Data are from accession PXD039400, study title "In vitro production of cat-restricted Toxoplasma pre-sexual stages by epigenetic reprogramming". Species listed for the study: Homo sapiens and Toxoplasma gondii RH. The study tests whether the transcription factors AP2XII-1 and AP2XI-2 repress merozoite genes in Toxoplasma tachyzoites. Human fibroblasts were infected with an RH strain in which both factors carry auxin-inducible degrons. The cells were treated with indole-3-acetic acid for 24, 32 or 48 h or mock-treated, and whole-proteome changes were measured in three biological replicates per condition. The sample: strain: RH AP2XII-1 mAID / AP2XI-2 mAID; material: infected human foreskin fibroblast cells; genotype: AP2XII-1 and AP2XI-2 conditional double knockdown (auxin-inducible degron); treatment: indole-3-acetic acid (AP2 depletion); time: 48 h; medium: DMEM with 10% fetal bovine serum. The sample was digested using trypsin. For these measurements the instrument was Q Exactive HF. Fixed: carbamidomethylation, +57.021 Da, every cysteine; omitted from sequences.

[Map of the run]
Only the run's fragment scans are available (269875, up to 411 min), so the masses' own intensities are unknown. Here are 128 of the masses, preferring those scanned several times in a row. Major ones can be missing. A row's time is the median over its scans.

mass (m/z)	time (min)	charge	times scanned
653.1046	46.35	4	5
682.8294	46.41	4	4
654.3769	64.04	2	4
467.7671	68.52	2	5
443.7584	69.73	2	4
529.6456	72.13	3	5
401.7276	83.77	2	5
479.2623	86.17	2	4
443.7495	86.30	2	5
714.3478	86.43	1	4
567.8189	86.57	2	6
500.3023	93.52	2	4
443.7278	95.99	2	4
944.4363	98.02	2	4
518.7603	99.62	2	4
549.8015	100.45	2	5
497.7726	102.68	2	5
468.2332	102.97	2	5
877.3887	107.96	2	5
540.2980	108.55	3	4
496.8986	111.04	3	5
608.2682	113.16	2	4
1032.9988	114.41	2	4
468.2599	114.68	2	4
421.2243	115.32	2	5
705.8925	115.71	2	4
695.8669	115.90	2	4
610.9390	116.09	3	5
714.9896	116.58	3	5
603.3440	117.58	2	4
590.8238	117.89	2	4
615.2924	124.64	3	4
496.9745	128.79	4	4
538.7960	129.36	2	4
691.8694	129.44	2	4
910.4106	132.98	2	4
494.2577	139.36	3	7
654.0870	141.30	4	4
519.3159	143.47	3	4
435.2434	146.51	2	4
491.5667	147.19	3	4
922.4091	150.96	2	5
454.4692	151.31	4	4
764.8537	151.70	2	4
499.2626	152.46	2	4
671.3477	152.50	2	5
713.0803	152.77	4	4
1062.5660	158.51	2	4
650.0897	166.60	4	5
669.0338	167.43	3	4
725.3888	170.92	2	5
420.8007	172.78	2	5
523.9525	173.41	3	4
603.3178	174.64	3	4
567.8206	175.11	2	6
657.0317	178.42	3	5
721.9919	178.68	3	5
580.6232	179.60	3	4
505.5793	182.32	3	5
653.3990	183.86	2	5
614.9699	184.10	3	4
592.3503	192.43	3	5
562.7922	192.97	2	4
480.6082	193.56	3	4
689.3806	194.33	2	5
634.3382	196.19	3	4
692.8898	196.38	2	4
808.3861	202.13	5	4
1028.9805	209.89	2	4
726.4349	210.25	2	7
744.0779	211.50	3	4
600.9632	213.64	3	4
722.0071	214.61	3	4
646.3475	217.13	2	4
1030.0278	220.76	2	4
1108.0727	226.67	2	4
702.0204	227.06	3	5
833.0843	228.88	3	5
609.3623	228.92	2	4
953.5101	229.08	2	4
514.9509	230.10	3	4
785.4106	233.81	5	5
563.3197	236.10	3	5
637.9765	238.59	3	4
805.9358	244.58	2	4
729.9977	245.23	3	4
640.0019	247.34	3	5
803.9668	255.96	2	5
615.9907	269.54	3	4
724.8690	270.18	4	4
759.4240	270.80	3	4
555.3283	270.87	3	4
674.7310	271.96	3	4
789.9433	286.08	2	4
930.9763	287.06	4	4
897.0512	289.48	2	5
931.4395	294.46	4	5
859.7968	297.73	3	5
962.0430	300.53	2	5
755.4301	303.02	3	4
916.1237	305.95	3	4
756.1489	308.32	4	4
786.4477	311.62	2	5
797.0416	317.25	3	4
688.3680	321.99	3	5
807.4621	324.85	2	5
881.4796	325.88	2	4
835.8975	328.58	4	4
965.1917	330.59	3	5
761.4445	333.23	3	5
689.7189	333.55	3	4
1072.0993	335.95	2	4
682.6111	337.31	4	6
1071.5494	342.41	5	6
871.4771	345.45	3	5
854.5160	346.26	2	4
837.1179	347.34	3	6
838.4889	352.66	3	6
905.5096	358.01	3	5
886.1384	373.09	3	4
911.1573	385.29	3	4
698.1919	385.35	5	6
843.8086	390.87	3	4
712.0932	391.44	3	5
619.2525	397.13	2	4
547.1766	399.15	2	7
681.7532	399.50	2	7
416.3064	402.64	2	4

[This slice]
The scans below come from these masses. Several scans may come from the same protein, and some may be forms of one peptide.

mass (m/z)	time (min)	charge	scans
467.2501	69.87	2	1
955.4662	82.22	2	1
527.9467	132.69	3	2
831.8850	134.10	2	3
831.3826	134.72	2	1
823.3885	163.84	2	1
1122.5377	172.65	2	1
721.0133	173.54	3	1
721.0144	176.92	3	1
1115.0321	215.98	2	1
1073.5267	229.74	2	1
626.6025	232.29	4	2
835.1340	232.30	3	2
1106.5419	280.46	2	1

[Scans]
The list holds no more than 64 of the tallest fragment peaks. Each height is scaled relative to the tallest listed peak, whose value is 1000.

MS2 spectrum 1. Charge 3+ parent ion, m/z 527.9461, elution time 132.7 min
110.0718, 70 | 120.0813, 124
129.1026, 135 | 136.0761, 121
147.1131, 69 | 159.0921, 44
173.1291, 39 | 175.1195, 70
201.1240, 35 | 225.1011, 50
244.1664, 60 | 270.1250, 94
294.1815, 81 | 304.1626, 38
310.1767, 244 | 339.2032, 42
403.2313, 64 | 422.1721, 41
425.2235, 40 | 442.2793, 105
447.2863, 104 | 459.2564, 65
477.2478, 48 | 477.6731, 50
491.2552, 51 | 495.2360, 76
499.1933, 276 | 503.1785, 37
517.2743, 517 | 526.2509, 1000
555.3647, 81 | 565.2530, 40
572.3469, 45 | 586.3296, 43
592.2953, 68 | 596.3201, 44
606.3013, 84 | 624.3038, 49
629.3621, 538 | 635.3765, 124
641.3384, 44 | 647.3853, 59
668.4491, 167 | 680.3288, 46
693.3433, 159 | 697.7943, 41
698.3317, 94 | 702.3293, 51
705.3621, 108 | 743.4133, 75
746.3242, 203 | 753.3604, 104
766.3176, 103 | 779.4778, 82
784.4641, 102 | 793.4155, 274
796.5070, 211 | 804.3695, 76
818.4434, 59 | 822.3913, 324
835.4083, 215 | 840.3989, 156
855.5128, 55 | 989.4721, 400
Peak assignments:
y1 +K	147.1131
y2 +P	244.1664
y4 +SQ	459.2564
y5 +I	572.3469
y6 +G	629.3621
b4	477.2478
b6 +FE	753.3604
b7 +S	840.3989
y1-H2O	129.1026
b5-H2O	606.3013
b7-H2O	822.3913
imm(H)	110.0718
imm(F)	120.0813
Proposed sequence: HPELFESLGISQPK
Confidence: good

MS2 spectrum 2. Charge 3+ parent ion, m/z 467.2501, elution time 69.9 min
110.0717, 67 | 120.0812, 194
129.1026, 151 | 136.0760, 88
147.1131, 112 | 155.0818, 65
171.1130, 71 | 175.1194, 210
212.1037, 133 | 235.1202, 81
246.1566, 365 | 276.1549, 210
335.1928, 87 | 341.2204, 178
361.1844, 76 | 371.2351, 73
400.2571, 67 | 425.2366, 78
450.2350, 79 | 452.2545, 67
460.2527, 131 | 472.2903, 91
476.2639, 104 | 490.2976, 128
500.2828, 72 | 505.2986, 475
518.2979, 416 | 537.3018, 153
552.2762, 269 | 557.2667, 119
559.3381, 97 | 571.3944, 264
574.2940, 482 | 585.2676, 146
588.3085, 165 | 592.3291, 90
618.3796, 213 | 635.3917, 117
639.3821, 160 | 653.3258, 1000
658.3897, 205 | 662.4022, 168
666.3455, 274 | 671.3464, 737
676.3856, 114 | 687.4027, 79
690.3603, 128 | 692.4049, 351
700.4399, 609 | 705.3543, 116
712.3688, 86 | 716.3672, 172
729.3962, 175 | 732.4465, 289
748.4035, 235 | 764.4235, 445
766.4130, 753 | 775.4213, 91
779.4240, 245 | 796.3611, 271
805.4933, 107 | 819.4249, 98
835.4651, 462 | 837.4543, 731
Peak assignments:
y1 +R	175.1194
y2 +A	246.1566
y3 +D	361.1844
y4 +V	460.2527
y5 +N	574.2940
y6 +P	671.3464
b4	518.2979
b6 +PN	729.3962
y5-NH3	557.2667
b4-H2O	500.2828
b6-NH3	712.3688
imm(F)	120.0812
Proposed sequence: KIEFPNPNVDAR
Confidence: firm

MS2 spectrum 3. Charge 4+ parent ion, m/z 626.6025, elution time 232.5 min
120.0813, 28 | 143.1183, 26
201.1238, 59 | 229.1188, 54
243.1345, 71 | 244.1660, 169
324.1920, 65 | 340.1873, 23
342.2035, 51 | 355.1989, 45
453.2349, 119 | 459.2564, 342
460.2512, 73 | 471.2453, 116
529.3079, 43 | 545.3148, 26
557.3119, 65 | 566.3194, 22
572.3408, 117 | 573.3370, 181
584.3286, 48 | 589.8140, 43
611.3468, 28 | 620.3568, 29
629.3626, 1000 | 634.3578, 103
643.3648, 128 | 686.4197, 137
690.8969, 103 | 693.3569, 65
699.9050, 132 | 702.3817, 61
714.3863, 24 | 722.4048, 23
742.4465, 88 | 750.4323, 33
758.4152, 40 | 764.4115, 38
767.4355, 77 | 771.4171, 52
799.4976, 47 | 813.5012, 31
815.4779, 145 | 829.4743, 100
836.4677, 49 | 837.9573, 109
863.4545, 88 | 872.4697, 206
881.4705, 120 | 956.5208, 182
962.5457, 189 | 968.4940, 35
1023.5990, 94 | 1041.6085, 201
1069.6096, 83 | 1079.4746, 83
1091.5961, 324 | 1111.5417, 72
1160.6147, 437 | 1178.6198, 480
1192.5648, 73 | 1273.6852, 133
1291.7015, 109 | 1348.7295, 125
Compared with scan 1, the neutral mass is about 921.56 Da heavier. The peaks in common include that scan's y2, y4, y5 and y6.
Peak assignments:
y2 +PK	244.1660
y4 +SQ	459.2564
y5 +I	572.3408
y6 +G	629.3626
y7 +L	742.4465
y8 +S	829.4743
b2 +EV	229.1188
b3 +I	342.2035
b4 +E	471.2453
b5 +L	584.3286
b11 2+	643.3648
b12 2+ +L	699.9050
b14 2+ +FE	837.9573
b15 2+ +S	881.4705
y3-NH3	355.1989
y6-H2O	611.3468
b3-H2O	324.1920
b4-H2O	453.2349
b5-H2O	566.3194
b9-H2O	1041.6085
b11-H2O 2+	634.3578
b12-H2O 2+	690.8969
b15-H2O 2+	872.4697
a2	201.1238
int. IE	243.1345
int. ELP	340.1873
imm(F)	120.0813
Proposed sequence: EVIELPIKHPELFESLGISQPK
Confidence: firm

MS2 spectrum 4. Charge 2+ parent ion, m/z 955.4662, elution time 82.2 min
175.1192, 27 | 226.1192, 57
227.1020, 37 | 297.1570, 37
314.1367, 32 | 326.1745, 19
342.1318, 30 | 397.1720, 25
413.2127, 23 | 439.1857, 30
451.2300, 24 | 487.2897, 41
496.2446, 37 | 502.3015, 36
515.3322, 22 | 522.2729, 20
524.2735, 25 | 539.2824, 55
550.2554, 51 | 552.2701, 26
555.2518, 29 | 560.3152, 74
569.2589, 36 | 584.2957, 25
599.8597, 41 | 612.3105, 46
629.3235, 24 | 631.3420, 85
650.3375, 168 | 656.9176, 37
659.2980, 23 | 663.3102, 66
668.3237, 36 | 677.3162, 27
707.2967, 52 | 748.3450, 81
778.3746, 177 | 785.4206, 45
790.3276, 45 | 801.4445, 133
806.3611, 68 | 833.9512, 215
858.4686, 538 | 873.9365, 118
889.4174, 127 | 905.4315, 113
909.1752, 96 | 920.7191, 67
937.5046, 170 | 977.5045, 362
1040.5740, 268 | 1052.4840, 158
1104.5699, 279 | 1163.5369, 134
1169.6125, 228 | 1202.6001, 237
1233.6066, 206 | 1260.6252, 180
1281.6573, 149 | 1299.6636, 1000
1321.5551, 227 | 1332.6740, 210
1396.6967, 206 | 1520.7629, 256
Peak assignments:
y4	502.3015
y5 +E	631.3420
y7 +GL	801.4445
y8 +G	858.4686
y10 +M(+15.99)V	1104.5699
y11 +E	1233.6066
y12 +Y	1396.6967
b3 +VPE	326.1745
b6 +STY	677.3162
b7 +E	806.3611
y10-CH4SO	1040.5740
y11-CH4SO	1169.6125
y12-CH4SO	1332.6740
y14-CH4SO	1520.7629
b5-H2O	496.2446
b6-H2O	659.2980
int. PES	314.1367
Proposed sequence: VPESTYEM(+15.99)VGGLEQQVK
Confidence: firm

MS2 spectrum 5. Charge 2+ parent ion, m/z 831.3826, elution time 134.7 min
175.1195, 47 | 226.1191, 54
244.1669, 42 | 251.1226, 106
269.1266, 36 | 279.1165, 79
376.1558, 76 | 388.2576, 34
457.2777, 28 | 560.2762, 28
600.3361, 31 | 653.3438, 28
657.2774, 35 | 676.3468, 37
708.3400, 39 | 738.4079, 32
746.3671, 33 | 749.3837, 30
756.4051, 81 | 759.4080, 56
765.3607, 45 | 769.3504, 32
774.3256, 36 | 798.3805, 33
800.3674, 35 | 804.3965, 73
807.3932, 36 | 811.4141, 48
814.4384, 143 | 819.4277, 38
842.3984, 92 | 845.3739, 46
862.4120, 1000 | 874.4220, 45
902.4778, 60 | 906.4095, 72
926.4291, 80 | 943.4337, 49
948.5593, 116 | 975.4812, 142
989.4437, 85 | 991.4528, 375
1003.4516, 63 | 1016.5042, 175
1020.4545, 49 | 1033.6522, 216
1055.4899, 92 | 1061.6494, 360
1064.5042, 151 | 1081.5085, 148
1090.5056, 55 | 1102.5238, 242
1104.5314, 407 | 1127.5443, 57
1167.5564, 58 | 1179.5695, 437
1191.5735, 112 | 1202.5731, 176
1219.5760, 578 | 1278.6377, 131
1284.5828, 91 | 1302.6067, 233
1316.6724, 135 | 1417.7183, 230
Peak assignments:
y4	388.2576
y7 +FEM(+15.99)	811.4141
y8 +D	926.4291
y9 +E	1055.4899
y11 +TQ	1284.5828
b2 +MF	279.1165
y6-CH4SO	600.3361
a2	251.1226
Proposed sequence: MFVTQEDFEM(+15.99)AVAK
Confidence: good

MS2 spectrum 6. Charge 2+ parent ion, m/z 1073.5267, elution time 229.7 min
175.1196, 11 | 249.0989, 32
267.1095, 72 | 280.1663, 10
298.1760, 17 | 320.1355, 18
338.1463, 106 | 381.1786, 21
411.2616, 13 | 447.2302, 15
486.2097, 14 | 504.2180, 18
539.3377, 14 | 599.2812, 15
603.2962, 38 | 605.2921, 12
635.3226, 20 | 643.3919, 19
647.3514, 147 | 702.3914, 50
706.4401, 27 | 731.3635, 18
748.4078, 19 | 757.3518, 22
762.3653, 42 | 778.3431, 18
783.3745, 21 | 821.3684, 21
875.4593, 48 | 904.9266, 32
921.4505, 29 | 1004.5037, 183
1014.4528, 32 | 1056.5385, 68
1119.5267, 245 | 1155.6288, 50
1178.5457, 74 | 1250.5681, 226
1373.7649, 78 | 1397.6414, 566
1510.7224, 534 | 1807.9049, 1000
Peak assignments:
y1 +R	175.1196
y4 +GSQ	447.2302
y6 +SI	647.3514
y7 +D	762.3653
y8 +I	875.4593
y9 +E	1004.5037
y10 +D	1119.5267
y11 +M	1250.5681
y12 +F	1397.6414
y13 +I	1510.7224
y16 +PSI	1807.9049
b2 +EH	267.1095
b3 +A	338.1463
b6 +PSI	635.3226
b7 +I	748.4078
b2-H2O	249.0989
b3-H2O	320.1355
b5-H2O	504.2180
int. PSI-H2O	280.1663
int. PSI	298.1760
int. PSII	411.2616
Proposed sequence: EHAPSIIFMDEIDSIGSQR as its M+1 isotope
Confidence: firm

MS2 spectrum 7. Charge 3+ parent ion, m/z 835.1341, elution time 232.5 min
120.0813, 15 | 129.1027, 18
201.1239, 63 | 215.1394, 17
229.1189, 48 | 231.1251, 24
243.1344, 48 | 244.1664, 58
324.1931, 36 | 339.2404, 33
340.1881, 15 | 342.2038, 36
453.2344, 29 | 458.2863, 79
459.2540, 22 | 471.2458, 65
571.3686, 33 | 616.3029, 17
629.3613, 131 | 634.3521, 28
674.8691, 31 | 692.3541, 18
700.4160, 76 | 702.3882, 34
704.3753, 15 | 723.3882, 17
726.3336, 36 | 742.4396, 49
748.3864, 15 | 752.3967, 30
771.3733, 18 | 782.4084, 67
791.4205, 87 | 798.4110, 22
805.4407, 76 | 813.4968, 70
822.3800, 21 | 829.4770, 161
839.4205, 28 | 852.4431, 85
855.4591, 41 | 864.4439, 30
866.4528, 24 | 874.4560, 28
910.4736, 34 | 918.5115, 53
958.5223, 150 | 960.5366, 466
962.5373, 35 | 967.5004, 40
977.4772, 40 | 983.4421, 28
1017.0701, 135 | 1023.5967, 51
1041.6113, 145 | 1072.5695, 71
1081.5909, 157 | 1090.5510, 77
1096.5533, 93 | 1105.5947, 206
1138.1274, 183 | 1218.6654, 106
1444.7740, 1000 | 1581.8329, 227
The same neutral mass as scan 3, at another charge and at about the same time. Shared peaks include scan 3's b2, b3, b4, y2, y4, y6, y7 and y8.
Peak assignments:
y2 +PK	244.1664
y4 +SQ	459.2540
y6 +GI	629.3613
y7 +L	742.4396
y8 +S	829.4770
y9 +E	958.5223
y10 +F	1105.5947
y11 +L	1218.6654
y13 +PE	1444.7740
y14 +H	1581.8329
y14 2+	791.4205
y15 2+ +K	855.4591
y17 2+ +PI	960.5366
y18 2+ +L	1017.0701
y19 2+ +E	1081.5909
y20 2+ +I	1138.1274
b2 +EV	229.1189
b3 +I	342.2038
b4 +E	471.2458
y1-H2O	129.1027
y14-H2O 2+	782.4084
b3-H2O	324.1931
b4-H2O	453.2344
b9-H2O	1041.6113
b11-H2O 2+	634.3521
a2	201.1239
int. IE-CO	215.1394
int. IE	243.1344
int. PIK	339.2404
int. ELP	340.1881
int. PELFE	616.3029
imm(F)	120.0813
Proposed sequence: EVIELPIKHPELFESLGISQPK
Confidence: firm

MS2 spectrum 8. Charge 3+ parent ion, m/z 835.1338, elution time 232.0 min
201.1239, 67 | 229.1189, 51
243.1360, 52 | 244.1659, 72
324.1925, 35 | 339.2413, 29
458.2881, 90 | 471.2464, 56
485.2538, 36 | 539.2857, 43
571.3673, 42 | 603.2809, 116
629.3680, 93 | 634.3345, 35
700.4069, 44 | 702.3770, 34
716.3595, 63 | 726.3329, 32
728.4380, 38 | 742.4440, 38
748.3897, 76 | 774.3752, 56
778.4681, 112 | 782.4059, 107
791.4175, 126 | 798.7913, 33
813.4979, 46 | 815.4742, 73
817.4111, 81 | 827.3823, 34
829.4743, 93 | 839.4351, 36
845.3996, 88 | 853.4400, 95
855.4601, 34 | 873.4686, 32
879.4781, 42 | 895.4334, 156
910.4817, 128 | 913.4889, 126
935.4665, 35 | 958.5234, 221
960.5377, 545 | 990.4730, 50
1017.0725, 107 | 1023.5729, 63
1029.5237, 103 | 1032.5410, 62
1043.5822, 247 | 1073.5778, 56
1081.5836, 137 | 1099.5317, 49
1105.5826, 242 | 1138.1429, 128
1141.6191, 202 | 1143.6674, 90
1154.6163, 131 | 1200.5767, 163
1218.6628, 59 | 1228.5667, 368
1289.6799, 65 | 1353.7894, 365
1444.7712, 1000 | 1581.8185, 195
Same precursor as scan 7. Shared peaks include scan 7's y13, y14, y14 2+, y15 2+, y17 2+, y18 2+, y19 2+ and y20 2+.
Peak assignments:
y2 +PK	244.1659
y6	629.3680
y7 +L	742.4440
y8 +S	829.4743
y9 +E	958.5234
y10 +F	1105.5826
y11 +L	1218.6628
y13 +PE	1444.7712
y14 +H	1581.8185
y14 2+	791.4175
y15 2+ +K	855.4601
y17 2+ +PI	960.5377
y18 2+ +L	1017.0725
y19 2+ +E	1081.5836
y20 2+ +I	1138.1429
b2 +EV	229.1189
b4 +IE	471.2464
y14-H2O 2+	782.4059
b3-H2O	324.1925
a2	201.1239
int. IE	243.1360
int. PIK	339.2413
Proposed sequence: EVIELPIKHPELFESLGISQPK
Confidence: firm

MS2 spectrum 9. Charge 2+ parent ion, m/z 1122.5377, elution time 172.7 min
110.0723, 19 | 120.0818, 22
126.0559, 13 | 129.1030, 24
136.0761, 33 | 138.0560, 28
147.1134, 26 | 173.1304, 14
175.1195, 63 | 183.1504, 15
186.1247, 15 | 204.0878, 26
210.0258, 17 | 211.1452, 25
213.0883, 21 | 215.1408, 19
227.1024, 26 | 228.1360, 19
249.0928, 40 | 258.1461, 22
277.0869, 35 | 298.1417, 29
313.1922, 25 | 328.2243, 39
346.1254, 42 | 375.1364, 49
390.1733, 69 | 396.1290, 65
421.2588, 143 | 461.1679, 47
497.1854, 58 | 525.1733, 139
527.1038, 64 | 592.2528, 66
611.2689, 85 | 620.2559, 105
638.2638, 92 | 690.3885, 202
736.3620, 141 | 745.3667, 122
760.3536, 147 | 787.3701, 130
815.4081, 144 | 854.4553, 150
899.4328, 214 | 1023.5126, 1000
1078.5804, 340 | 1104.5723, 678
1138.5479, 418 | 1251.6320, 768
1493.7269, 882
Peak assignments:
y1 +K	147.1134
y6	690.3885
y9 +GFE	1023.5126
y10 +D	1138.5479
y11 +L	1251.6320
y13 +NQ	1493.7269
b2 +TM(+15.99)	249.0928
b3 +M(+15.99)	396.1290
b4 +E	525.1733
b5 +L	638.2638
y1-H2O	129.1030
b5-H2O	620.2559
int. LN	228.1360
int. M(+15.99)E	277.0869
int. M(+15.99)EL	390.1733
imm(F)	120.0818
Proposed sequence: TM(+15.99)M(+15.99)ELLNQLDGFESTQNIK
Confidence: firm

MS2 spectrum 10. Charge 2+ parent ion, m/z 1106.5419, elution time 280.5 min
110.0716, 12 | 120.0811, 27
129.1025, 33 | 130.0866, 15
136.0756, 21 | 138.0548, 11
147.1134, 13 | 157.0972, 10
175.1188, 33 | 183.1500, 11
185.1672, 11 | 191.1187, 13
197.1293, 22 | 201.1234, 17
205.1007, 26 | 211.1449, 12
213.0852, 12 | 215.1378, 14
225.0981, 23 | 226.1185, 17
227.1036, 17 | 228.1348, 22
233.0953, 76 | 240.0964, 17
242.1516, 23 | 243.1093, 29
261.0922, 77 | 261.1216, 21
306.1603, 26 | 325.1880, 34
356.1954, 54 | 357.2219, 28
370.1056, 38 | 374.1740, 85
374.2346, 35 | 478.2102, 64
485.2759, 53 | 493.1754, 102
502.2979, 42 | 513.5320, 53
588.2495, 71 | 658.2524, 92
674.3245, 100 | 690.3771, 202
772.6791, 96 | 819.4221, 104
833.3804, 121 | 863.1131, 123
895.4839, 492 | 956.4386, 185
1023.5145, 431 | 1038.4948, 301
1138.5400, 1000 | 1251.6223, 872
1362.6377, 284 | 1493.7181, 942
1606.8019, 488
Against scan 9, this peptide measures about 31.99 Da lighter. Recurring here: scan 9's y1, y6, y9, y10, y11 and y13. Moved by the same mass: scan 9's b4 to 493.1754.
Peak assignments:
y1 +K	147.1134
y3 +NI	374.2346
y4 +Q	502.2979
y6 +ST	690.3771
y7 +E	819.4221
y9 +GF	1023.5145
y10 +D	1138.5400
y11 +L	1251.6223
y13 +NQ	1493.7181
y14 +L	1606.8019
b2 +TM	233.0953
b4 +ME	493.1754
b7 +LLN	833.3804
y1-H2O	129.1025
y1-NH3	130.0866
y4-NH3	485.2759
y12-NH3	1362.6377
b5-H2O	588.2495
a2	205.1007
int. LN	228.1348
int. QL	242.1516
int. NQ	243.1093
int. ME	261.0922
int. LNQ	356.1954
int. MEL	374.1740
imm(F)	120.0811
Proposed sequence: TMMELLNQLDGFESTQNIK
Confidence: firm

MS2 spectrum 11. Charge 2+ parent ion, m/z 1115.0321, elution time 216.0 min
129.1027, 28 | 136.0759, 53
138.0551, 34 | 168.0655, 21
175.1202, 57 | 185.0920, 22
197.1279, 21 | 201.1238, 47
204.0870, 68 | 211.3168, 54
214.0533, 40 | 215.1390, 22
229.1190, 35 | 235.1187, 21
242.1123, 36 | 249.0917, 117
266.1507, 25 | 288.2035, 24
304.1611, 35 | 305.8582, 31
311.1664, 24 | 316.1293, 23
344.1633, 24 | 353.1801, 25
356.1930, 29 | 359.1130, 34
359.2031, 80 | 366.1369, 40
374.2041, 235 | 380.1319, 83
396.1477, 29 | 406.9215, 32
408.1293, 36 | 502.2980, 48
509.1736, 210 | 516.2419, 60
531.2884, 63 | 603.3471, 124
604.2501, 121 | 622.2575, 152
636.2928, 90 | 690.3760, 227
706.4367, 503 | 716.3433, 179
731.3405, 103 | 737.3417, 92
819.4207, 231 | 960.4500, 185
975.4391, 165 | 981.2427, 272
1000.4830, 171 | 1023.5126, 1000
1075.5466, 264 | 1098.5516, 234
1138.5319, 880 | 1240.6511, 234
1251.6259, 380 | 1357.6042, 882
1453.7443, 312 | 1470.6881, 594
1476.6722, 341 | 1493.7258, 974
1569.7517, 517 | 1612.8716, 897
Peak assignments:
y4	502.2980
y5 +T	603.3471
y6 +S	690.3760
y7 +E	819.4207
y9 +GF	1023.5126
y10 +D	1138.5319
y11 +L	1251.6259
y13 +NQ	1493.7258
b2 +TM(+15.99)	249.0917
b3 +M	380.1319
b4 +E	509.1736
b5 +L	622.2575
y1-H2O	129.1027
b2-CH4SO	185.0920
b5-H2O	604.2501
int. LD-CO	201.1238
int. LD	229.1190
int. LNQ	356.1930
int. M(+15.99)ME	408.1293
Proposed sequence: TM(+15.99)MELLNQLDGFESTQNIK as its M+1 isotope
Confidence: good
Other candidates: TMM(+15.99)ELLNQLDGFESTQNIK as its M+1 isotope - speculative

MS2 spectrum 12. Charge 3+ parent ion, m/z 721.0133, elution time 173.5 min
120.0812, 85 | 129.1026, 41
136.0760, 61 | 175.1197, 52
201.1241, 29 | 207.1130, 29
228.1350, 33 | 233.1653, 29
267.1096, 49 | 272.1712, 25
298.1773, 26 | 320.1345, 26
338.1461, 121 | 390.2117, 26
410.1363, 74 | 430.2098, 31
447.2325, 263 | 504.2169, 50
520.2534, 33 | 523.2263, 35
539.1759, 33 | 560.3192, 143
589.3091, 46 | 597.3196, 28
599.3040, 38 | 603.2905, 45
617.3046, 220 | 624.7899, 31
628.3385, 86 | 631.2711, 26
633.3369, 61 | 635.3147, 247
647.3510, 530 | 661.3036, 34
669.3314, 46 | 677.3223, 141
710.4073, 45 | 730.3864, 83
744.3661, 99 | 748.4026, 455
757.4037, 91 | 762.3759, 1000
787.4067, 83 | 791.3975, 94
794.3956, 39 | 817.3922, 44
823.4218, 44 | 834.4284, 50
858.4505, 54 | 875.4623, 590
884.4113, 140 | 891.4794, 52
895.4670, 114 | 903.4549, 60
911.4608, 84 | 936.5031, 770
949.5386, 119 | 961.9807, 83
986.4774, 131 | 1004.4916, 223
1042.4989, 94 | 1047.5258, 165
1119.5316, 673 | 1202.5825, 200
Peak assignments:
y1 +R	175.1197
y3 +SQ	390.2117
y4 +G	447.2325
y5 +I	560.3192
y6 +S	647.3510
y7 +D	762.3759
y8 +I	875.4623
y9 +E	1004.4916
y10 +D	1119.5316
b2 +EH	267.1096
b3 +A	338.1461
b6 +PSI	635.3147
b7 +I	748.4026
b8 +F	895.4670
b9 +M(+15.99)	1042.4989
y4-NH3	430.2098
y7-H2O	744.3661
y11-H2O 2+	624.7899
y16-H2O 2+	903.4549
b3-H2O	320.1345
b5-H2O	504.2169
b6-H2O	617.3046
b7-H2O	730.3864
int. SI	201.1241
int. PSI	298.1773
int. FM(+15.99)D	410.1363
int. IFM(+15.99)D	523.2263
imm(F)	120.0812
Proposed sequence: EHAPSIIFM(+15.99)DEIDSIGSQR
Confidence: firm

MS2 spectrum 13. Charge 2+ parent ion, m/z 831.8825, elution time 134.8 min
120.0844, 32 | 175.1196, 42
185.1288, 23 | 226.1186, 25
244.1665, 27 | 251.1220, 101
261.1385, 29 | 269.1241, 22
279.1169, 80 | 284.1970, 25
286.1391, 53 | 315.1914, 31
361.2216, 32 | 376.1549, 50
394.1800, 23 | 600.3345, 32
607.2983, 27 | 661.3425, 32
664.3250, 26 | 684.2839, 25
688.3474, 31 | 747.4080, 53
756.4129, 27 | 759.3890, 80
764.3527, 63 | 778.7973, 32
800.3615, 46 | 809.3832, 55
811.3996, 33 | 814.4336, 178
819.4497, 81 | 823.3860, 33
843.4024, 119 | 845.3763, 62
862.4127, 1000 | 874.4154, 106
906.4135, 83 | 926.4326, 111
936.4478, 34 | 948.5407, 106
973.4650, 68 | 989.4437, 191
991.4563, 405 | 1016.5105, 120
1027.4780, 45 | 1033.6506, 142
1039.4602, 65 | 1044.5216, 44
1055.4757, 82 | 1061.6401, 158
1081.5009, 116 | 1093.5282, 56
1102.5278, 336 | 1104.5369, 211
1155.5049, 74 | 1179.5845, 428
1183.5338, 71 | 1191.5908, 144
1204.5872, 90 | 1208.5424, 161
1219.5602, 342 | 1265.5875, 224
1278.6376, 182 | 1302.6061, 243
Peak assignments:
y7	811.3996
y8 +D	926.4326
y9 +E	1055.4757
y10 +Q	1183.5338
b2 +MF	279.1169
b5 +VTQ	607.2983
y6-CH4SO	600.3345
y7-CH4SO	747.4080
a2	251.1220
Proposed sequence: MFVTQEDFEM(+15.99)AVAK as its M+1 isotope
Confidence: fair

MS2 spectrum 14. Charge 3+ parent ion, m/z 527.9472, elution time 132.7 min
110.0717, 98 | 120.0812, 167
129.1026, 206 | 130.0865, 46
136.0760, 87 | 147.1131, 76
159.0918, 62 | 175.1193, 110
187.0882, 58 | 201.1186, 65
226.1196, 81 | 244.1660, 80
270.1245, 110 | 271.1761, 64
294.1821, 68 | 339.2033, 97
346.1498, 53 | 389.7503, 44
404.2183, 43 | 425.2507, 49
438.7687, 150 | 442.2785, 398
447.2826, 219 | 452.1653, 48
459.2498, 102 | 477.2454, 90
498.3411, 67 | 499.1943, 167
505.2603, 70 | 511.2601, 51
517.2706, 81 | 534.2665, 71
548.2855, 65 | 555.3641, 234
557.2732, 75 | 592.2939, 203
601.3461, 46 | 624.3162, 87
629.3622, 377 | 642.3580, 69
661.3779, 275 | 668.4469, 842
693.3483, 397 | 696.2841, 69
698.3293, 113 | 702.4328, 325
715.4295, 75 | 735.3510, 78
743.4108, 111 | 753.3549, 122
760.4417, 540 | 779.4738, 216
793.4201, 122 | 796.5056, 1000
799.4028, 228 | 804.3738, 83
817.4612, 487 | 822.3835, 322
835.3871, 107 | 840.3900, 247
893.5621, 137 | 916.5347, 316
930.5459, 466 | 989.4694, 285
The same precursor as scan 1 and at about the same time. The peaks in common include scan 1's b4, b6, b7, y1, y2 and y6.
Peak assignments:
y1 +K	147.1131
y2 +P	244.1660
y6	629.3622
b4	477.2454
b5 +F	624.3162
b6 +E	753.3549
b7 +S	840.3900
y1-H2O	129.1026
y1-NH3	130.0865
b3-H2O	346.1498
b6-H2O	735.3510
b7-H2O	822.3835
imm(H)	110.0717
imm(F)	120.0812
Proposed sequence: HPELFESLGISQPK
Confidence: firm

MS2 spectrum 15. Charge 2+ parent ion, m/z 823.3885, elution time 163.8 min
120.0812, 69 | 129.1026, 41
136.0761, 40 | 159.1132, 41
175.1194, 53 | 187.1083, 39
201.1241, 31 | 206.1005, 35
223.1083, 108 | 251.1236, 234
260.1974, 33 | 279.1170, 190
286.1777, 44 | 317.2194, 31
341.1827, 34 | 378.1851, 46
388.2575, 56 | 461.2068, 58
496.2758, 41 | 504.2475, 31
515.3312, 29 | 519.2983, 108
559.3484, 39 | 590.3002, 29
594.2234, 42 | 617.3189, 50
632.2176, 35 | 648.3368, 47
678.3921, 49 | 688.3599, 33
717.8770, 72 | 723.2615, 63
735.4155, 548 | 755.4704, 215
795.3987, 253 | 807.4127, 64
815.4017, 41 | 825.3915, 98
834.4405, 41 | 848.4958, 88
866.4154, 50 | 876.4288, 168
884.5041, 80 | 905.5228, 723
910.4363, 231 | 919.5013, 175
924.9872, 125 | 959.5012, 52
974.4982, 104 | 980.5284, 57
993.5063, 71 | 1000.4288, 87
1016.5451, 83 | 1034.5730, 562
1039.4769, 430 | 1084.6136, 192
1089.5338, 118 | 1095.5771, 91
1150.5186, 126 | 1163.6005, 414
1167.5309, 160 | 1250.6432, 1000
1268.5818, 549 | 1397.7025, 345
Relative to scan 5, this peptide measures about 15.99 Da lighter. Recurring here: that scan's b2 and y4. Shifted by that mass: scan 5's y8 to 910.4363, y11 to 1268.5818.
Peak assignments:
y3 +VAK	317.2194
y4 +A	388.2575
y5 +M	519.2983
y6 +E	648.3368
y7 +F	795.3987
y8 +D	910.4363
y9 +E	1039.4769
y10 +Q	1167.5309
y11 +T	1268.5818
b2 +MF	279.1170
b3 +V	378.1851
y1-H2O	129.1026
y2-NH3	201.1241
y10-NH3	1150.5186
a2	251.1236
imm(F)	120.0812
Proposed sequence: MFVTQEDFEMAVAK
Confidence: firm

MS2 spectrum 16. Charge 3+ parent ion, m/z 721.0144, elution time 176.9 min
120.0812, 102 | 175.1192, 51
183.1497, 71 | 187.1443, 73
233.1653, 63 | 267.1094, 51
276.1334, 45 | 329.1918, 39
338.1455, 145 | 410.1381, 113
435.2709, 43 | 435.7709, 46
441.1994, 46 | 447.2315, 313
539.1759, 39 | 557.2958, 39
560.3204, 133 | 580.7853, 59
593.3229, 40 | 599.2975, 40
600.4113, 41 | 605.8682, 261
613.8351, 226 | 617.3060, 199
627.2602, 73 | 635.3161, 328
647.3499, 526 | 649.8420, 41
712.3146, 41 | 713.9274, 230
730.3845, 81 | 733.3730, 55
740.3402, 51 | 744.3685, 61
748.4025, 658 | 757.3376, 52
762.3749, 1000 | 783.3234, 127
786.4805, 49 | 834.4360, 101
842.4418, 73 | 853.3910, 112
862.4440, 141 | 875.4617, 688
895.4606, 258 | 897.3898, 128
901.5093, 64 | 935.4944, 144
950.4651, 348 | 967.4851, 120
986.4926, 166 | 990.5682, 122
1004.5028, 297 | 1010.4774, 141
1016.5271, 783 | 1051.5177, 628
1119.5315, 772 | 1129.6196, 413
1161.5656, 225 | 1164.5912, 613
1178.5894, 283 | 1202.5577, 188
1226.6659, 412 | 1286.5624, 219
Same precursor as scan 12, but 3 min later. The peaks in common include that scan's y1, y4, y5, y6, y7, y8, y9 and y10.
Peak assignments:
y1 +R	175.1192
y4 +GSQ	447.2315
y5 +I	560.3204
y6 +S	647.3499
y7 +D	762.3749
y8 +I	875.4617
y9 +E	1004.5028
y10 +D	1119.5315
b2 +EH	267.1094
b3 +A	338.1455
b6 +PSI	635.3161
b7 +I	748.4025
b8 +F	895.4606
b11 +M(+15.99)DE	1286.5624
y7-H2O	744.3685
y9-H2O	986.4926
b6-H2O	617.3060
b7-H2O	730.3845
int. FM(+15.99)D	410.1381
imm(F)	120.0812
Proposed sequence: EHAPSIIFM(+15.99)DEIDSIGSQR
Confidence: firm
Probably mixed in: TIPLDDADINILK (2+, m/z 720.90): y5 600.4113, y9 1016.5271, y10 1129.6196, y11 1226.6659

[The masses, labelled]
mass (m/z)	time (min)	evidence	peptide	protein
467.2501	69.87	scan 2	KIEFPNPNVDAR	26S protease regulatory subunit 8, putative (B9PKJ6)
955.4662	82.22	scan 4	VPESTYEM(+15.99)VGGLEQQVK	26S protease regulatory subunit 8, putative (B9PKJ6)
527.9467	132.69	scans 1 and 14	HPELFESLGISQPK	26S protease regulatory subunit 8, putative (B9PKJ6)
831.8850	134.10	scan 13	MFVTQEDFEM(+15.99)AVAK as its M+1 isotope (uncertain)	26S protease regulatory subunit 8, putative (B9PKJ6), if the peptide is right
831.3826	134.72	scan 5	MFVTQEDFEM(+15.99)AVAK	26S protease regulatory subunit 8, putative (B9PKJ6)
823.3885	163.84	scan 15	MFVTQEDFEMAVAK	26S protease regulatory subunit 8, putative (B9PKJ6)
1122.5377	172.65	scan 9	TM(+15.99)M(+15.99)ELLNQLDGFESTQNIK	26S protease regulatory subunit 8, putative (B9PKJ6)
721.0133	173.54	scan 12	EHAPSIIFM(+15.99)DEIDSIGSQR	26S protease regulatory subunit 8, putative (B9PKJ6)
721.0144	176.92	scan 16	EHAPSIIFM(+15.99)DEIDSIGSQR	26S protease regulatory subunit 8, putative (B9PKJ6)
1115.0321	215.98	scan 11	TM(+15.99)MELLNQLDGFESTQNIK as its M+1 isotope (site uncertain)	26S protease regulatory subunit 8, putative (B9PKJ6)
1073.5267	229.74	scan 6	EHAPSIIFMDEIDSIGSQR as its M+1 isotope	26S protease regulatory subunit 8, putative (B9PKJ6)
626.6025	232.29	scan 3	EVIELPIKHPELFESLGISQPK	26S protease regulatory subunit 8, putative (B9PKJ6)
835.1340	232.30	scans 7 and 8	EVIELPIKHPELFESLGISQPK	26S protease regulatory subunit 8, putative (B9PKJ6)
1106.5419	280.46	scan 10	TMMELLNQLDGFESTQNIK	26S protease regulatory subunit 8, putative (B9PKJ6)

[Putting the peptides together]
- Scans 1, 2, 3, 4, 5, 6, 7, 8, 9, 10, 11, 12, 14, 15 and 16: 7 peptides of 26S protease regulatory subunit 8, putative (BN1205_073480, B9PKJ6, Toxoplasma gondii). These scans cover residues 147-163, 167-188, 244-262, 275-293, 317-328 and 379-392 of its 409 residues. Scan 13 may belong here too.